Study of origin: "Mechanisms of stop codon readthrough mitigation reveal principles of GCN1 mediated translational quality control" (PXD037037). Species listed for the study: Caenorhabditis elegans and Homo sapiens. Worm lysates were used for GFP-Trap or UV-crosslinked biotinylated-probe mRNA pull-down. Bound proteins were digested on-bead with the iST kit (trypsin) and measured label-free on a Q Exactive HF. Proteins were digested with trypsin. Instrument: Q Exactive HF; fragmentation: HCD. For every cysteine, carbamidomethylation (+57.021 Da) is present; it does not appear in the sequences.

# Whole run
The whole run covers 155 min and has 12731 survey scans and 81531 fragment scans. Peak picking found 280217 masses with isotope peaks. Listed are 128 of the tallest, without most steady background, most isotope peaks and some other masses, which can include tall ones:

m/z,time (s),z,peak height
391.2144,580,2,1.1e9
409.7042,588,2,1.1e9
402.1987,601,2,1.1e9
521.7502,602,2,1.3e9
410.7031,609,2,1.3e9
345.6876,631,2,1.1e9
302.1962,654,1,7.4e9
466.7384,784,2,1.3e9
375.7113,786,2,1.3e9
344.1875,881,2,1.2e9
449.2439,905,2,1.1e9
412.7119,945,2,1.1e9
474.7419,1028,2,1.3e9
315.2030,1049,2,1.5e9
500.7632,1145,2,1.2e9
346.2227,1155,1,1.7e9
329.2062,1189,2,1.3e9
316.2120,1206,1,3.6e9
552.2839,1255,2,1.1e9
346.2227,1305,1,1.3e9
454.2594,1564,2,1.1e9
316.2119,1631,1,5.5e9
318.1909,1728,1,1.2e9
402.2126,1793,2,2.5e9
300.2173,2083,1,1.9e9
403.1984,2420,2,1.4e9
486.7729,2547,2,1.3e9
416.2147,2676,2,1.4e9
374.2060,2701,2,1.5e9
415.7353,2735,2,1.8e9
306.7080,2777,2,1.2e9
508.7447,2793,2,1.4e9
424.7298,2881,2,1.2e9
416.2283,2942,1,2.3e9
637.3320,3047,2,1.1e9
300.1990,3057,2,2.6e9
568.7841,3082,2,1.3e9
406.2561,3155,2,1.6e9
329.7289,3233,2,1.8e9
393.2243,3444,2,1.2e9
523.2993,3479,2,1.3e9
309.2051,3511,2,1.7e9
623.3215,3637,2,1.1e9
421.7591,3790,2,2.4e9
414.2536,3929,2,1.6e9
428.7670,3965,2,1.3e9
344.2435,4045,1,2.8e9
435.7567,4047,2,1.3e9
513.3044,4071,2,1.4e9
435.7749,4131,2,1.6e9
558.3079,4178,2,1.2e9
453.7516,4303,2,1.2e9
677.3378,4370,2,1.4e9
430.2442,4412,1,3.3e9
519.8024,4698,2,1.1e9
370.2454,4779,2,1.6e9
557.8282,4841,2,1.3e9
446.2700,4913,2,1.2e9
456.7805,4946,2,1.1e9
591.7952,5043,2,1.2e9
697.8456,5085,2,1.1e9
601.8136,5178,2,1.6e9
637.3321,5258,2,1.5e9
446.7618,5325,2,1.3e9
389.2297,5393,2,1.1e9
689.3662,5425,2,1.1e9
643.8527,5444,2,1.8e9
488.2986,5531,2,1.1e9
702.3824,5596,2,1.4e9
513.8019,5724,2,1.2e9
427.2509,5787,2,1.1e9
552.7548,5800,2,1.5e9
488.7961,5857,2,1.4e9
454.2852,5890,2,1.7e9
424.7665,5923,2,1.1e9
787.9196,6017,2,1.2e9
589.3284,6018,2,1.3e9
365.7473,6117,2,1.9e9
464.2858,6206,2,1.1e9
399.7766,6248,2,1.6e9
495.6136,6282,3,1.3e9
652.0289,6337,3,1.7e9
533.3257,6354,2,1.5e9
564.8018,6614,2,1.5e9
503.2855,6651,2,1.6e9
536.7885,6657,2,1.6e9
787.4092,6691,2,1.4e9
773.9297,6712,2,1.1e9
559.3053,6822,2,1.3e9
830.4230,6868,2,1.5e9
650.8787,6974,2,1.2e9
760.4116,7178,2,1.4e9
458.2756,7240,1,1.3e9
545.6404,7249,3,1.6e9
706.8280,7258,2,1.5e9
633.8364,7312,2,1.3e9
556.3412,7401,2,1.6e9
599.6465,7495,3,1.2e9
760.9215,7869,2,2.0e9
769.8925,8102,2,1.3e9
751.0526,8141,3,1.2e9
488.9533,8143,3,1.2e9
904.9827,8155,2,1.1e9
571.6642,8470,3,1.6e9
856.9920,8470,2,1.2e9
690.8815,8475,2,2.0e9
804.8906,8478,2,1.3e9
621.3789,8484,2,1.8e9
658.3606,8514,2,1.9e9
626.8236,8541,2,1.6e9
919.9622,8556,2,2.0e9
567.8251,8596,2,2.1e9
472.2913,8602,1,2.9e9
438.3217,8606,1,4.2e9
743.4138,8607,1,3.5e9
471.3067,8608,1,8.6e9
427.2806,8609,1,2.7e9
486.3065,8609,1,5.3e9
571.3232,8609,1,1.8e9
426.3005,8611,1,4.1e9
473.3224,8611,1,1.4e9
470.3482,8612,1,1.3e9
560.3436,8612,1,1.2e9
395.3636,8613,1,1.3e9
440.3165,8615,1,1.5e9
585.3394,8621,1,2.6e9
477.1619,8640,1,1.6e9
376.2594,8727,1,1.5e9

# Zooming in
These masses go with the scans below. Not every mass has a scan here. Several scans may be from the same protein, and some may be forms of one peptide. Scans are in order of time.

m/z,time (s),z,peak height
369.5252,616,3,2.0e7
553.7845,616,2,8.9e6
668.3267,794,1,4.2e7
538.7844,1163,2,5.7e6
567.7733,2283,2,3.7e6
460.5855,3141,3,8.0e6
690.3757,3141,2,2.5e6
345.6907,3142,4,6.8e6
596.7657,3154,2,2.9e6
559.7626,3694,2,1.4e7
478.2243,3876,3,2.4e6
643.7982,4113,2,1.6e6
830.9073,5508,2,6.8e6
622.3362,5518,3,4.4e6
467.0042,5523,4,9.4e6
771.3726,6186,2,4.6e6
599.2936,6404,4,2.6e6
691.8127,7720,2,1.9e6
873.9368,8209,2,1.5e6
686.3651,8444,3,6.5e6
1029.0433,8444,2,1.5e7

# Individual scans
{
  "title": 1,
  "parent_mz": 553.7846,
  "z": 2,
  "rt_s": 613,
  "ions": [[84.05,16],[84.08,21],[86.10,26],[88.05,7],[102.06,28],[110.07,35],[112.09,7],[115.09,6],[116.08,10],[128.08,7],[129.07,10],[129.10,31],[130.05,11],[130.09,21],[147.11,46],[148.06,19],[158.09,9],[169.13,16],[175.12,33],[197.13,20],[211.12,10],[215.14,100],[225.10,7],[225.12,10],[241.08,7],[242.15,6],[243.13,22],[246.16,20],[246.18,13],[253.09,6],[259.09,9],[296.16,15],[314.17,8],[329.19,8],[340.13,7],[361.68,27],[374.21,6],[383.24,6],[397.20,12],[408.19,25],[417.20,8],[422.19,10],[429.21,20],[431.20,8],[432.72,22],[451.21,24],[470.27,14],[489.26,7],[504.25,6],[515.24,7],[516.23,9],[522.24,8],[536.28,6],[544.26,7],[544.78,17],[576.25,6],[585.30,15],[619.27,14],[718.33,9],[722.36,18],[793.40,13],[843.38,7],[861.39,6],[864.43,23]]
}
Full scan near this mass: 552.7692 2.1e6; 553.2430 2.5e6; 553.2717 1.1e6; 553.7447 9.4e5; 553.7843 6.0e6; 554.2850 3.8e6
Rank 1: EIAAHDSHVK
Match probability: 0.99
Source protein: Eukaryotic translation initiation factor 3 subunit A (egl-45, P34339)
Annotation:
ion	m/z
immonium E-H2O	84.05
immonium K-NH3	84.08
immonium L/I	86.10
a1	102.06
immonium H	110.07
y1-H2O	129.10
y1-NH3	130.09
y1	147.11
a2	215.14
int(SH)	225.10
b2-H2O	225.12
b2	243.13
y2	246.18
int(HD)	253.09
b3-H2O	296.16
b3	314.17
int(HDS)	340.13
y6^2+	361.68
y3	383.24
y7^2+	397.20
b8-H2O^2+	422.19
b8^2+	431.20
y8^2+	432.72
y4	470.27
y9^2+	489.26
precursor-H2O^2+	544.78
y5	585.30
y6	722.36
y7	793.40
b8-H2O	843.38
b8	861.39
y8	864.43

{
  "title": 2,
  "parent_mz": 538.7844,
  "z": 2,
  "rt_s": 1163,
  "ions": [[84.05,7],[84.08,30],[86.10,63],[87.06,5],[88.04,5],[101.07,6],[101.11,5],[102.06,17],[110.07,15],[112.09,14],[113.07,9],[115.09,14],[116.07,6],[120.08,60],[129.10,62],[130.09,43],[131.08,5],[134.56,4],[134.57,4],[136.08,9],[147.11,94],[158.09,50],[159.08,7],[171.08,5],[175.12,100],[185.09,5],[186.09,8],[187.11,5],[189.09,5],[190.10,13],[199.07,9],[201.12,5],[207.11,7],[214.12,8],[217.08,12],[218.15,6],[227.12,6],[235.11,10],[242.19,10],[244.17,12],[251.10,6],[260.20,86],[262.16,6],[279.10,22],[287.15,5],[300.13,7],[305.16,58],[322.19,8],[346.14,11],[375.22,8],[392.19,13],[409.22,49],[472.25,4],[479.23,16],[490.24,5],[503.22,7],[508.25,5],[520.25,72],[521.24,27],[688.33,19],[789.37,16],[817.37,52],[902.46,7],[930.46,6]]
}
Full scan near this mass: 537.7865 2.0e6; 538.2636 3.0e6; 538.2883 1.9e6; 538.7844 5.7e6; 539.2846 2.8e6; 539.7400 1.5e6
Rank 1: SREVSEEIK
Match probability: 0.98
Source protein: Uncharacterized protein B0035.15 (B0035.15, Q17439)
Annotation:
ion	m/z
immonium E-H2O	84.05
immonium K-NH3	84.08
immonium L/I	86.10
immonium K	101.11
immonium E	102.06
immonium R-NH3	112.09
y1-H2O	129.10
y1-NH3	130.09
y1	147.11
b2-NH3	227.12
y2-H2O	242.19
y2	260.20
b4	472.25
b6	688.33
a7	789.37
b7	817.37
a8	902.46
b8	930.46

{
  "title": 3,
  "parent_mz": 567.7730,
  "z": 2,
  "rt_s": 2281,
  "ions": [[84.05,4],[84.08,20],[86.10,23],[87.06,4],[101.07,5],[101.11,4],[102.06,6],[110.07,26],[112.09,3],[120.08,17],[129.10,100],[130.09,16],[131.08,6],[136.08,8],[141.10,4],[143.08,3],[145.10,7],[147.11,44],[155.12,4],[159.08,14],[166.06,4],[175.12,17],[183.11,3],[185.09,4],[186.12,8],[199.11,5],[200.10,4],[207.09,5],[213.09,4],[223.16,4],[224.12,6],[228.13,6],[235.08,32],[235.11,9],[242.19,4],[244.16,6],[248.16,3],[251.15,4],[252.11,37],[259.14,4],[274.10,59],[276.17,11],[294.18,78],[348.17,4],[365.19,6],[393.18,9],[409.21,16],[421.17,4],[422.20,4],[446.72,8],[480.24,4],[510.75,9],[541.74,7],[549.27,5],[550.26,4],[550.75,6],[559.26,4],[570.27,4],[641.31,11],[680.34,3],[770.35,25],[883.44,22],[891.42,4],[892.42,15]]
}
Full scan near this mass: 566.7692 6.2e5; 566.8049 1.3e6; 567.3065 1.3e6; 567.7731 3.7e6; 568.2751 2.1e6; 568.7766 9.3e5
Rank 1: NHLEAMYTR
Match probability: 0.99
Source protein: Eukaryotic translation initiation factor 3 subunit A (egl-45, P34339)
Annotation:
ion	m/z
immonium E-H2O	84.05
immonium L/I	86.10
a1	87.06
immonium E	102.06
immonium H	110.07
immonium R-NH3	112.09
immonium Y	136.08
y1	175.12
a2	224.12
b2-NH3	235.08
b2	252.11
y2-NH3	259.14
y2	276.17
b3-NH3	348.17
b3	365.19
y3-NH3	422.20
y8^2+	510.75
precursor-NH3^2+	559.26
y4	570.27
y5	641.31
y6	770.35
y7	883.44

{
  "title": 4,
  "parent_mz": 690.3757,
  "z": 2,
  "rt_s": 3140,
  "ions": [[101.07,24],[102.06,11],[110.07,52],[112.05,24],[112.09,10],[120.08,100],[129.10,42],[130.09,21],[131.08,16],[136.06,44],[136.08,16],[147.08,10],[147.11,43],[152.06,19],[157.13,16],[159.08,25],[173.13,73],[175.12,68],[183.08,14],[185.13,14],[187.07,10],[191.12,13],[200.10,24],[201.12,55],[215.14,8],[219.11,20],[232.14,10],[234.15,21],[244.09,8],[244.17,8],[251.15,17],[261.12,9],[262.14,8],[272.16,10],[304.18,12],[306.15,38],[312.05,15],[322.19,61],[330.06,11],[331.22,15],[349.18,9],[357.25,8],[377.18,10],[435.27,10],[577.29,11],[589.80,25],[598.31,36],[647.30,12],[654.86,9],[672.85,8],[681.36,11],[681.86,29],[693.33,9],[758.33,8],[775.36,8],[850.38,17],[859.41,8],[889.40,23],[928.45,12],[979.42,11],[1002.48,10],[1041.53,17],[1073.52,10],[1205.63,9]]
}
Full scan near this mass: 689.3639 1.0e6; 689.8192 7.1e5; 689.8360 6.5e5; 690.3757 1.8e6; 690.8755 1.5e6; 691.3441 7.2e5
Rank 1: ALHLEELNERR
Match probability: 0.99
Source protein: Eukaryotic translation initiation factor 3 subunit A (egl-45, P34339)
Annotation:
ion	m/z
immonium E	102.06
immonium H	110.07
immonium R-NH3	112.09
a2	157.13
y1	175.12
b2	185.13
b3-H2O	304.18
b3	322.19
y2	331.22
b4	435.27
y9-NH3^2+	589.80
y9^2+	598.31
y10^2+	654.86
precursor-H2O^2+	681.36
precursor-NH3^2+	681.86
y7-NH3	928.45
y8-NH3	1041.53
b10	1205.63

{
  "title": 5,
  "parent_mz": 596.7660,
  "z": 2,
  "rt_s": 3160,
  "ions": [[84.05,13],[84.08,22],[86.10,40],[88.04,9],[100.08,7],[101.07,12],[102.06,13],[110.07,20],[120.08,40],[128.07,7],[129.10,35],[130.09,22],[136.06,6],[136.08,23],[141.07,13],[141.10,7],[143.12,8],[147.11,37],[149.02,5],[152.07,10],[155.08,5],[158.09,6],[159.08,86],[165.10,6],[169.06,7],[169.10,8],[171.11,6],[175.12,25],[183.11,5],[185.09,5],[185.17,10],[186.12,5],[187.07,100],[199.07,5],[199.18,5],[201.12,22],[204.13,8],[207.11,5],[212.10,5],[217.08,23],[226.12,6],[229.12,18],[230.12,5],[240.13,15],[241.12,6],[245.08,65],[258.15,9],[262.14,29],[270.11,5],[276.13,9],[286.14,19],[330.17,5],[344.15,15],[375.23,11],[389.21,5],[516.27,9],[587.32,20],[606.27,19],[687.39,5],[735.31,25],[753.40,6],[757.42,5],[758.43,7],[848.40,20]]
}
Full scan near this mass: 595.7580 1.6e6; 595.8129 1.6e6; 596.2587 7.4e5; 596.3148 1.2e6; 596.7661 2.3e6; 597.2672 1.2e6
Rank 1: DEVIEGCVDR at M+1
Match probability: 0.90
Source protein: CCR4-NOT transcription complex subunit 11 (ntl-11, Q9NA34)
Annotation:
ion	m/z
immonium E-H2O	84.05
immonium L/I	86.10
a1	88.04
immonium E	102.06
y1-NH3	158.09
y1	175.12
a2	217.08
b2	245.08
b3	344.15
y3	389.21
y5	606.27
y6	735.31
y7	848.40

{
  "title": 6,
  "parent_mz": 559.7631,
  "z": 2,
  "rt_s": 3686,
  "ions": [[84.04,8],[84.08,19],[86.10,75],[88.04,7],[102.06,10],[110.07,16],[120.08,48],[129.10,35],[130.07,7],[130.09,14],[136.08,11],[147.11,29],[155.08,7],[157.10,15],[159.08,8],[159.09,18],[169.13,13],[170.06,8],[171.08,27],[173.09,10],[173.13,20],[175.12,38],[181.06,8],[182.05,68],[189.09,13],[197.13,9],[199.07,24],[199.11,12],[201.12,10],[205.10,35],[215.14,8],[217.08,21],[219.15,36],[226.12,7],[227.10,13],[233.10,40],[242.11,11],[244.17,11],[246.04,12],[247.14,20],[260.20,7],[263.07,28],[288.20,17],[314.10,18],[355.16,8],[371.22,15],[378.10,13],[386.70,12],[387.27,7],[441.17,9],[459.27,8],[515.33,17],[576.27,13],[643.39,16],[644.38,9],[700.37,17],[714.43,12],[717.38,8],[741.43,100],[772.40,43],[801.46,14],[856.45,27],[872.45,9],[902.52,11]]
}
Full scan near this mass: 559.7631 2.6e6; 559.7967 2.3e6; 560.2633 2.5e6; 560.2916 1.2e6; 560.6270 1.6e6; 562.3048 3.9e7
Rank 1: DM[Oxidation]DPEQVLR
Match probability: 0.99
Source protein: Eukaryotic translation initiation factor 3 subunit A (egl-45, P34339)
Annotation:
ion	m/z
immonium E-H2O	84.04
immonium L/I	86.10
a1	88.04
immonium E	102.06
y1	175.12
b2-CH4SO	199.07
b2	263.07
y2	288.20
b3-CH4SO	314.10
int(PEQ)	355.16
y6^2+	371.22
b3	378.10
y3	387.27
y4	515.33
y5	644.38
y6	741.43
y7	856.45
Apparently also in the isolation window: TDTSAALNIGR (2+, m/z 559.80): b2 217.08, y4 459.27, y6 643.39, y7 714.43, y8 801.46

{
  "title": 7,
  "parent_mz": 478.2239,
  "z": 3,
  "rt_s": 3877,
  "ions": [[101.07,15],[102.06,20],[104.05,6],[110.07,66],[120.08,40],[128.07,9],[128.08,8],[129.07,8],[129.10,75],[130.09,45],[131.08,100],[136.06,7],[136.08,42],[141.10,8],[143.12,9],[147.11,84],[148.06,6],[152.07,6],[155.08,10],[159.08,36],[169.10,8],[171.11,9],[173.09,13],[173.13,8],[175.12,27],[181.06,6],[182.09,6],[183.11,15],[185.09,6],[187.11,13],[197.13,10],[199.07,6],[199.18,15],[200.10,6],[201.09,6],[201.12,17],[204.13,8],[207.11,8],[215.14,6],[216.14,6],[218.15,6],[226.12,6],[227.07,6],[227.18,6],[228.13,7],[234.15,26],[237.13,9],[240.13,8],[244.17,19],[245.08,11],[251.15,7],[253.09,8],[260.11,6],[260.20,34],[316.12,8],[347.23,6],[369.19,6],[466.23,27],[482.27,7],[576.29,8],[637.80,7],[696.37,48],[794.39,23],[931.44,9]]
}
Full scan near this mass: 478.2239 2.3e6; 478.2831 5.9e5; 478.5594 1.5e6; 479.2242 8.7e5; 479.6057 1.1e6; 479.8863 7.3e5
Rank 1: SAEDVHGMMQLSK
Match probability: 0.99
Source protein: Eukaryotic translation initiation factor 3 subunit A (egl-45, P34339)
Annotation:
ion	m/z
immonium Q	101.07
immonium E	102.06
immonium M	104.05
immonium H	110.07
y1-H2O	129.10
y1-NH3	130.09
a2	131.08
y1	147.11
b2	159.08
int(AE-CO)	173.09
int(LS-CO)	173.13
int(LS-H2O)	183.11
int(AE)	201.09
int(LS)	201.12
y2-H2O	216.14
int(ED-H2O)	227.07
y2	234.15
int(VH)	237.13
int(ED)	245.08
int(MQ)	260.11
int(AED)	316.12
y3	347.23
y6^2+	369.19
y8^2+	466.23
y11^2+	637.80
y7	794.39
y8	931.44

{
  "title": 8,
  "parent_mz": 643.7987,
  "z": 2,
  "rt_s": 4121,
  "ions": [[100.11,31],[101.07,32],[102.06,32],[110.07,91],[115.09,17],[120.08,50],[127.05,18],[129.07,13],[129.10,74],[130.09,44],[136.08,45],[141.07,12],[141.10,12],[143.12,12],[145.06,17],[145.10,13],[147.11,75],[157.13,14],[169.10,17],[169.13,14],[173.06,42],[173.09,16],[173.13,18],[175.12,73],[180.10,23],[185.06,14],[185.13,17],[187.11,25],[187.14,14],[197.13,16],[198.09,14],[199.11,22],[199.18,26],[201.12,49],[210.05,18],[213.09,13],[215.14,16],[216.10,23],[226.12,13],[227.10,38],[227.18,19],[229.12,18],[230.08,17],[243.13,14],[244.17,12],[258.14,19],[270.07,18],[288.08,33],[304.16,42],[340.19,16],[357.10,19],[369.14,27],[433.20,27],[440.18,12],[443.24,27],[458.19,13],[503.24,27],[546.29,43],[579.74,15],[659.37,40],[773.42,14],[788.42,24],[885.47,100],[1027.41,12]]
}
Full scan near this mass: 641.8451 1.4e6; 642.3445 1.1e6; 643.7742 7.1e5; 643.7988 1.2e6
Rank 1: DGDNPELLEER
Match probability: 0.99
Source protein: Acyl-coenzyme A oxidase acox-1.2 (acox-1.2, O62137)
Annotation:
ion	m/z
immonium E	102.06
a2	145.06
b2	173.06
y1	175.12
b3-H2O	270.07
b3	288.08
y2	304.16
int(PEL)	340.19
y3	433.20
y7^2+	443.24
y4	546.29
y5	659.37
y6	788.42
y7	885.47

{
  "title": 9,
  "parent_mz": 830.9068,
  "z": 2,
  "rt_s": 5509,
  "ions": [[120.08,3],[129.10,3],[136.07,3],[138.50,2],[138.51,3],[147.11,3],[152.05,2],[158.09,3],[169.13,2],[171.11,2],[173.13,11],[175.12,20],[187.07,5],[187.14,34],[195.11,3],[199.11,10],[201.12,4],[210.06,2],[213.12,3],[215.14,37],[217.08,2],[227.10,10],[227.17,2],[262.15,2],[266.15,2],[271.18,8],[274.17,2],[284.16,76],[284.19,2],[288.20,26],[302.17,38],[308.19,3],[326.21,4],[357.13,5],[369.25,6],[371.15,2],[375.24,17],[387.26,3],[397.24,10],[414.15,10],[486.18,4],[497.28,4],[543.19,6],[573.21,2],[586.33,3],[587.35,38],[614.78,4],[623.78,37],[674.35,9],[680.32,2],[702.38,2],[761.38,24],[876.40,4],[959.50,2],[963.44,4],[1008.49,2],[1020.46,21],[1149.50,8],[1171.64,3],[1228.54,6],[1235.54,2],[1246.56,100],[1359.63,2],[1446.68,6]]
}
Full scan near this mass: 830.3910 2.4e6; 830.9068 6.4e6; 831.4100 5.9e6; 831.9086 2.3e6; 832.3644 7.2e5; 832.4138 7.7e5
Rank 1: TLSIPEGSDSPSDLSR
Match probability: 0.99
Source protein: Eukaryotic translation initiation factor 3 subunit A (egl-45, P34339)
Annotation:
ion	m/z
y1-NH3	158.09
int(LS-CO)	173.13
y1	175.12
int(EG)	187.07
a2	187.14
int(PE-CO)	199.11
int(LS)	201.12
b2	215.14
int(PE)	227.10
y2	262.15
a3	274.17
b3-H2O	284.16
b3	302.17
int(PEGS)	371.15
y3	375.24
b4-H2O	397.24
int(PEGSD)	486.18
int(PEGSDS)	573.21
y12-H2O^2+	614.78
y12^2+	623.78
y6	674.35
y13^2+	680.32
y7	761.38
y8	876.40
y9	963.44
y10	1020.46
y11	1149.50
y12-H2O	1228.54
y12	1246.56
y13	1359.63
y14	1446.68

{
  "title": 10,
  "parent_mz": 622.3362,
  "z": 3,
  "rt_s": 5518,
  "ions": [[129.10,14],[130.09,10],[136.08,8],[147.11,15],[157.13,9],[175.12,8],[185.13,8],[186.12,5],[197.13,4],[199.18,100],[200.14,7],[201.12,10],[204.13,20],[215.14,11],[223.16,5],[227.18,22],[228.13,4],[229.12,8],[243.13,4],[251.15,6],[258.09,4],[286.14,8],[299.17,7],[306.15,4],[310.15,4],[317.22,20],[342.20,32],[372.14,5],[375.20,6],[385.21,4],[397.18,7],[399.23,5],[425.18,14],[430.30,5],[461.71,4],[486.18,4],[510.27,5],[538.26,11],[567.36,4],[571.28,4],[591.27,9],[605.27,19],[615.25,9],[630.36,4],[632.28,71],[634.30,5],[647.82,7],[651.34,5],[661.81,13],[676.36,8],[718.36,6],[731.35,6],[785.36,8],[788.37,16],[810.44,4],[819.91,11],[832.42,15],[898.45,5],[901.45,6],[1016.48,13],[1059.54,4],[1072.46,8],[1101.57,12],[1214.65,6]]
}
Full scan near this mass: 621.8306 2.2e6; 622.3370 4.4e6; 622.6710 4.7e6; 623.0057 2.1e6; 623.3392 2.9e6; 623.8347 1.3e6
Rank 1: LIDTAHLYQNEHIIGK
Match probability: 0.99
Source protein: NADP-dependent oxidoreductase domain-containing protein (exc-15, Q22352)
Annotation:
ion	m/z
y1-H2O	129.10
y1-NH3	130.09
immonium Y	136.08
y1	147.11
y2-H2O	186.12
a2	199.18
int(ID-CO)	201.12
y2	204.13
int(HL-CO)	223.16
b2	227.18
int(ID)	229.12
int(HL)	251.15
int(TAH)	310.15
y3	317.22
b3	342.20
int(DTAH)	425.18
y4	430.30
y5	567.36
b6	651.34
y11^2+	676.36
b12^2+	718.36
y7	810.44
y14^2+	819.91
y9	1101.57
y10	1214.65
Apparently also in the isolation window: LIDIGVPCNNK (2+, m/z 621.83): y3 375.20, y5 632.28, y6 731.35, y7 788.37, y8 901.45, y9 1016.48

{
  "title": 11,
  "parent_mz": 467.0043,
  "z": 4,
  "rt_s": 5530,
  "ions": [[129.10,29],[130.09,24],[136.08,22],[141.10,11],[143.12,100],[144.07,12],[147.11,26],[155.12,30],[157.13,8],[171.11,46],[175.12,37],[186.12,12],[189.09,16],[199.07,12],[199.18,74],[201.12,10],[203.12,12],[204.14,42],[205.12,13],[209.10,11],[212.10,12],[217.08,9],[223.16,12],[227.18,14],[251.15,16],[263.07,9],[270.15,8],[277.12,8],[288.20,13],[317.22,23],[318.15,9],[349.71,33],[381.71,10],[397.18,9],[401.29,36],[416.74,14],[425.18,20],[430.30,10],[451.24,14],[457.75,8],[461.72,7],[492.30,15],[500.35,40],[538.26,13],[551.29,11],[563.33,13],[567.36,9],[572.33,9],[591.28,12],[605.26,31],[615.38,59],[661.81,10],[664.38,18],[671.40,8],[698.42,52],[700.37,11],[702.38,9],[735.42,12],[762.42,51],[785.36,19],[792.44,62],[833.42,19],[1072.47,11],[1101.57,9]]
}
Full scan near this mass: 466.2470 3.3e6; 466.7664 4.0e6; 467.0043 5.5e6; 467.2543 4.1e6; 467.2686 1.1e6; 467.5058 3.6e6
Same neutral mass as scan 10, at another charge and at about the same time. Shared peaks include that scan's b2, y1, y2, y3, y4, y5 and y9.
Rank 1: LIDTAHLYQNEHIIGK
Match probability: 0.98
Source protein: NADP-dependent oxidoreductase domain-containing protein (exc-15, Q22352)
Annotation:
ion	m/z
y1-H2O	129.10
y1-NH3	130.09
immonium Y	136.08
y1	147.11
y2-H2O	186.12
a2	199.18
y2	204.14
b2	227.18
y3	317.22
int(DTAH)	425.18
y4	430.30
y11^3+	451.24
y9^2+	551.29
y5	567.36
y7-H2O	792.44
y9	1101.57
Apparently also in the isolation window: GIM[Oxidation]DVLIR (2+, m/z 466.77): b2 171.11, y1 175.12, y2 288.20, b3 318.15, y3 401.29, y4 500.35, y5 615.38, y6 762.42

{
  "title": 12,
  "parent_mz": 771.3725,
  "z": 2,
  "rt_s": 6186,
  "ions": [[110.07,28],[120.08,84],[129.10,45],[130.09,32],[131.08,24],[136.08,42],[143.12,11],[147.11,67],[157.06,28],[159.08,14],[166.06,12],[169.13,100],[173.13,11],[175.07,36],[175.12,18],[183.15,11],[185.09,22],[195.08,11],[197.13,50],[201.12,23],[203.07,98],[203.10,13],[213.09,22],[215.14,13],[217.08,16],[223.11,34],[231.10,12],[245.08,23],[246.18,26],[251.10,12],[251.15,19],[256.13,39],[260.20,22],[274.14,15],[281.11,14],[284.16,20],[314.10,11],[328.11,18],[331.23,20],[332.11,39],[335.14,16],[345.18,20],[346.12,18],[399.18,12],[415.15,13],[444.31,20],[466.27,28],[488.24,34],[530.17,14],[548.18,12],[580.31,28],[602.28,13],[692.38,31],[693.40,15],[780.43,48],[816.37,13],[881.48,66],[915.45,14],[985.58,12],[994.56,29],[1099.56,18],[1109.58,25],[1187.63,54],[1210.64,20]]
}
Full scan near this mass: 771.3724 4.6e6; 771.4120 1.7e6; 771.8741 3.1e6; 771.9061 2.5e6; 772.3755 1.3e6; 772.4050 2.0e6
Rank 1: SDETDLTSLNGYVK
Match probability: 0.99
Source protein: Acyl-coenzyme A oxidase acox-1.2 (acox-1.2, O62137)
Annotation:
ion	m/z
y1-H2O	129.10
y1-NH3	130.09
immonium Y	136.08
y1	147.11
a2	175.07
b2	203.07
y2	246.18
b3-H2O	314.10
int(DET-H2O)	328.11
b3	332.11
int(NGY)	335.14
int(DET)	346.12
b4-H2O	415.15
y4	466.27
b5-H2O	530.17
b5	548.18
y5	580.31
y6	693.40
y7	780.43
y8	881.48
y9	994.56
y10	1109.58
y11	1210.64
Apparently also in the isolation window: TTAAVALVDVNPEDK (2+, m/z 771.90): b3 274.14, b4 345.18, y4 488.24, y5 602.28, y7 816.37, y8 915.45, y10 1099.56

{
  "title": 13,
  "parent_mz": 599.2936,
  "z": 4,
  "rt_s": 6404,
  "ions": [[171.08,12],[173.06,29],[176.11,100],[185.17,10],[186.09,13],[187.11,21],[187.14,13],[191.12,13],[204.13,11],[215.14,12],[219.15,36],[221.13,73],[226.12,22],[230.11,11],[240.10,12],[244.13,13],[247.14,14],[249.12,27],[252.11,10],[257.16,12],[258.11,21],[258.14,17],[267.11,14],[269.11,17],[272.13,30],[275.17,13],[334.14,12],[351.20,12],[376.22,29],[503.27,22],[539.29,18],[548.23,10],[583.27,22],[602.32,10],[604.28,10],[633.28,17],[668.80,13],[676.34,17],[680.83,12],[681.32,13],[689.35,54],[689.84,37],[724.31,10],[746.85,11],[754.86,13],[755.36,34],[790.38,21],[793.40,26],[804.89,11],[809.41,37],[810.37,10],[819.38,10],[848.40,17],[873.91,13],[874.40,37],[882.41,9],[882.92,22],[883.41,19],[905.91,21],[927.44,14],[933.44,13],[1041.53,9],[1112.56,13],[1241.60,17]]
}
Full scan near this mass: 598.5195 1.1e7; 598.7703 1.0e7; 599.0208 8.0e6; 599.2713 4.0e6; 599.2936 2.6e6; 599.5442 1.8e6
Rank 1: EAHEFQHSELGAQLQSALENR
Match probability: 0.90
Source protein: Choline/carnitine acyltransferase domain-containing protein (CELE_T20B3.1, A0A486WVT5)
Annotation:
ion	m/z
b9^2+	548.23
y5	602.32
b11^2+	633.28
b12^2+	668.80
y6	689.35
b6-H2O	724.31
y9-NH3	1041.53
y10-NH3	1112.56

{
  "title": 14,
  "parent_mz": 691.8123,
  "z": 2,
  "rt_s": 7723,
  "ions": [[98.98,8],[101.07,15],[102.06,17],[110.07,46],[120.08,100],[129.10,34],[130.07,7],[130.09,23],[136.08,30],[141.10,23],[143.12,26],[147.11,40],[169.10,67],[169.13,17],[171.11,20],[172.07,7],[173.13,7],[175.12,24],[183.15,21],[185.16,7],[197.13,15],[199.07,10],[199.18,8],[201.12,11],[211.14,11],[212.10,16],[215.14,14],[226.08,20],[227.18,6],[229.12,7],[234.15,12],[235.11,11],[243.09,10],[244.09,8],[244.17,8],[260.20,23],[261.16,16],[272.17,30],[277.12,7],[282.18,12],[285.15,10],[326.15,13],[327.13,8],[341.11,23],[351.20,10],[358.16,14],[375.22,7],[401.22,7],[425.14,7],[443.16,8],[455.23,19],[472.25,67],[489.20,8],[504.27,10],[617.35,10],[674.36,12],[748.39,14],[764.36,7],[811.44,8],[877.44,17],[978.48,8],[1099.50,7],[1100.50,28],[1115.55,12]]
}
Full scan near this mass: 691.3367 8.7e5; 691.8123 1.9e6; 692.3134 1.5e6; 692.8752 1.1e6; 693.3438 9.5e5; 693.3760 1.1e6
Rank 1: ENDFEMLEDIK
Match probability: 0.99
Source protein: CCR4-NOT transcription complex subunit 11 (ntl-11, Q9NA34)
Annotation:
ion	m/z
a1	102.06
immonium F	120.08
y1-H2O	129.10
y1-NH3	130.09
y1	147.11
b2-H2O	226.08
b2	244.09
y2	260.20
b3-H2O	341.11
int(LED)	358.16
y3	375.22
int(MLED)	489.20
y4	504.27
y5	617.35
y6	748.39
y7	877.44

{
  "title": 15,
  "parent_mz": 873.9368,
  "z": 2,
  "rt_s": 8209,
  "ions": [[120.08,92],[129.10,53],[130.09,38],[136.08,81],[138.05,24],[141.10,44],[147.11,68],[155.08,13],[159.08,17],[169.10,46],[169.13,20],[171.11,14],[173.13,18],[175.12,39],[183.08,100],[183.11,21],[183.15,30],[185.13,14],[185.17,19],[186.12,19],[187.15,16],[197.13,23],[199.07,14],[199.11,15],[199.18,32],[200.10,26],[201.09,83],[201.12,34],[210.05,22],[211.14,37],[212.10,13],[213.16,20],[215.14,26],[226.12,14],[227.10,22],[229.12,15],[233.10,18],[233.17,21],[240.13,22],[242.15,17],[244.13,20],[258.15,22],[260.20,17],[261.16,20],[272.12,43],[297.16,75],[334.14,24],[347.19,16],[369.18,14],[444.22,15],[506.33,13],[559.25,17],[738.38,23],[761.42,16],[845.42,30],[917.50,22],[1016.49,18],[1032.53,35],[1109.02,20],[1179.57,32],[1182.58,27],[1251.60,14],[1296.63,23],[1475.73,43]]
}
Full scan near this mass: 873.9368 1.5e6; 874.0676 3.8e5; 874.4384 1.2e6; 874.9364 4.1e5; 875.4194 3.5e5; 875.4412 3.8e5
Rank 1: [Acetyl]-SAAPAQFDGVETALAEK
Match probability: 0.99
Source protein: Beta-ureidopropionase (upb-1, Q19437)
Annotation:
ion	m/z
immonium F	120.08
y1-H2O	129.10
y1-NH3	130.09
y1	147.11
b2-H2O	183.08
b2	201.09
int(AAP)	240.13
a3	244.13
y2-H2O	258.15
b3	272.12
int(PAQ)	297.16
y3	347.19
b4	369.18
int(PAQF)	444.22
int(PAQFD)	559.25
y14^2+	738.38
y7	761.42
y9	917.50
y10	1032.53
y11	1179.57
y14	1475.73

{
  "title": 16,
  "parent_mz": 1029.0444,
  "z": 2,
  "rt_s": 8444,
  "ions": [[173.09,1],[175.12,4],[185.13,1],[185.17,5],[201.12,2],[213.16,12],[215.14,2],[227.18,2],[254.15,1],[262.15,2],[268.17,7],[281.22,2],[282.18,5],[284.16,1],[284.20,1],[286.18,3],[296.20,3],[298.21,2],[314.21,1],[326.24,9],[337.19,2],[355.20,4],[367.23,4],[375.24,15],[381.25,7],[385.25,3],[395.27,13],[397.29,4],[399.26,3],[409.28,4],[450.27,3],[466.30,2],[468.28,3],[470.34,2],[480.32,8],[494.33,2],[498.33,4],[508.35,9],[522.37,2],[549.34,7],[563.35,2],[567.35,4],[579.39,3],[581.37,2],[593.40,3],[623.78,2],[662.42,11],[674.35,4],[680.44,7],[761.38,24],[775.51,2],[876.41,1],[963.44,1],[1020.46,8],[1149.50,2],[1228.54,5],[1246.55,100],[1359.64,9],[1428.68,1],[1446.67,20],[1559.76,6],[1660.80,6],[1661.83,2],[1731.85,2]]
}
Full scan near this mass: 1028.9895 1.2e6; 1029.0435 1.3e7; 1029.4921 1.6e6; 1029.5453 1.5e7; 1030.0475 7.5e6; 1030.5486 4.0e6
Against scan 9, this peptide measures about 396.28 Da heavier. Shared peaks include scan 9's y8, y9, y10, y11, y12, y12^2+, y13 and y14.
Rank 1: VLLATLSIPEGSDSPSDLSR
Match probability: 0.99
Source protein: Eukaryotic translation initiation factor 3 subunit A (egl-45, P34339)
Annotation:
ion	m/z
int(AT)	173.09
y1	175.12
int(LA)	185.13
a2	185.17
int(LS)	201.12
b2	213.16
int(TL)	215.14
int(LL)	227.18
y2	262.15
int(LAT-H2O)	268.17
int(LAT)	286.18
int(LSI-H2O)	296.20
int(LLA)	298.21
int(LSI)	314.21
b3	326.24
y3	375.24
b4	397.29
int(LLAT)	399.26
a5	470.34
b5-H2O	480.32
b5	498.33
b6-H2O	593.40
y12^2+	623.78
y6	674.35
b7-H2O	680.44
y7	761.38
y8	876.41
y9	963.44
y10	1020.46
y11	1149.50
y12-H2O	1228.54
y12	1246.55
y13	1359.64
y14-H2O	1428.68
y14	1446.67
y15	1559.76
y16	1660.80
y17	1731.85

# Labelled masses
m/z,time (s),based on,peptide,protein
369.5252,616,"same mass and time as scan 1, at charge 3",EIAAHDSHVK,egl-45
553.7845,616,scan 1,EIAAHDSHVK,egl-45
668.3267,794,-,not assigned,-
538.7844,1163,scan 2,SREVSEEIK,B0035.15
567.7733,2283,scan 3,NHLEAMYTR,egl-45
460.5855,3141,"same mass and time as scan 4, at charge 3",ALHLEELNERR,egl-45
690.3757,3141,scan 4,ALHLEELNERR,egl-45
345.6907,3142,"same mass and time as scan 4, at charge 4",ALHLEELNERR,egl-45
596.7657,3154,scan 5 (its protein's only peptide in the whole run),DEVIEGCVDR at M+1,ntl-11 (rests on one peptide)
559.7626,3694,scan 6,DM[Oxidation]DPEQVLR,egl-45
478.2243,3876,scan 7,SAEDVHGMMQLSK,egl-45
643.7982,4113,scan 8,DGDNPELLEER,acox-1.2
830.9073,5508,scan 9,TLSIPEGSDSPSDLSR,egl-45
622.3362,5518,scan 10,LIDTAHLYQNEHIIGK,exc-15
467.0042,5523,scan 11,LIDTAHLYQNEHIIGK,exc-15
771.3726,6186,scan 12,SDETDLTSLNGYVK,acox-1.2
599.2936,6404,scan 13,EAHEFQHSELGAQLQSALENR,Choline/carnitine acyltransferase domain-containing protein (A0A486WVT5)
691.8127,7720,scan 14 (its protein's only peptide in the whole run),ENDFEMLEDIK,ntl-11 (rests on one peptide)
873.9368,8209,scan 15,[Acetyl]-SAAPAQFDGVETALAEK,upb-1
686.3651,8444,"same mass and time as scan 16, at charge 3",VLLATLSIPEGSDSPSDLSR,egl-45
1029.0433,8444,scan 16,VLLATLSIPEGSDSPSDLSR,egl-45

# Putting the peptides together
- Scans 1, 3, 4, 6, 7, 9 and 16: 7 peptides of Eukaryotic translation initiation factor 3 subunit A (egl-45, P34339). These scans cover residues 257-269, 331-350, 532-540, 674-682, 712-722 and 747-756 of its 1076 residues.
- Scans 5 and 14: 2 peptides of CCR4-NOT transcription complex subunit 11 (ntl-11, Q9NA34). These scans cover residues 28-38 and 372-381 of its 640 residues.
- Scans 8 and 12: 2 peptides of Acyl-coenzyme A oxidase acox-1.2 (acox-1.2, O62137). These scans cover residues 8-18 and 472-485 of its 661 residues.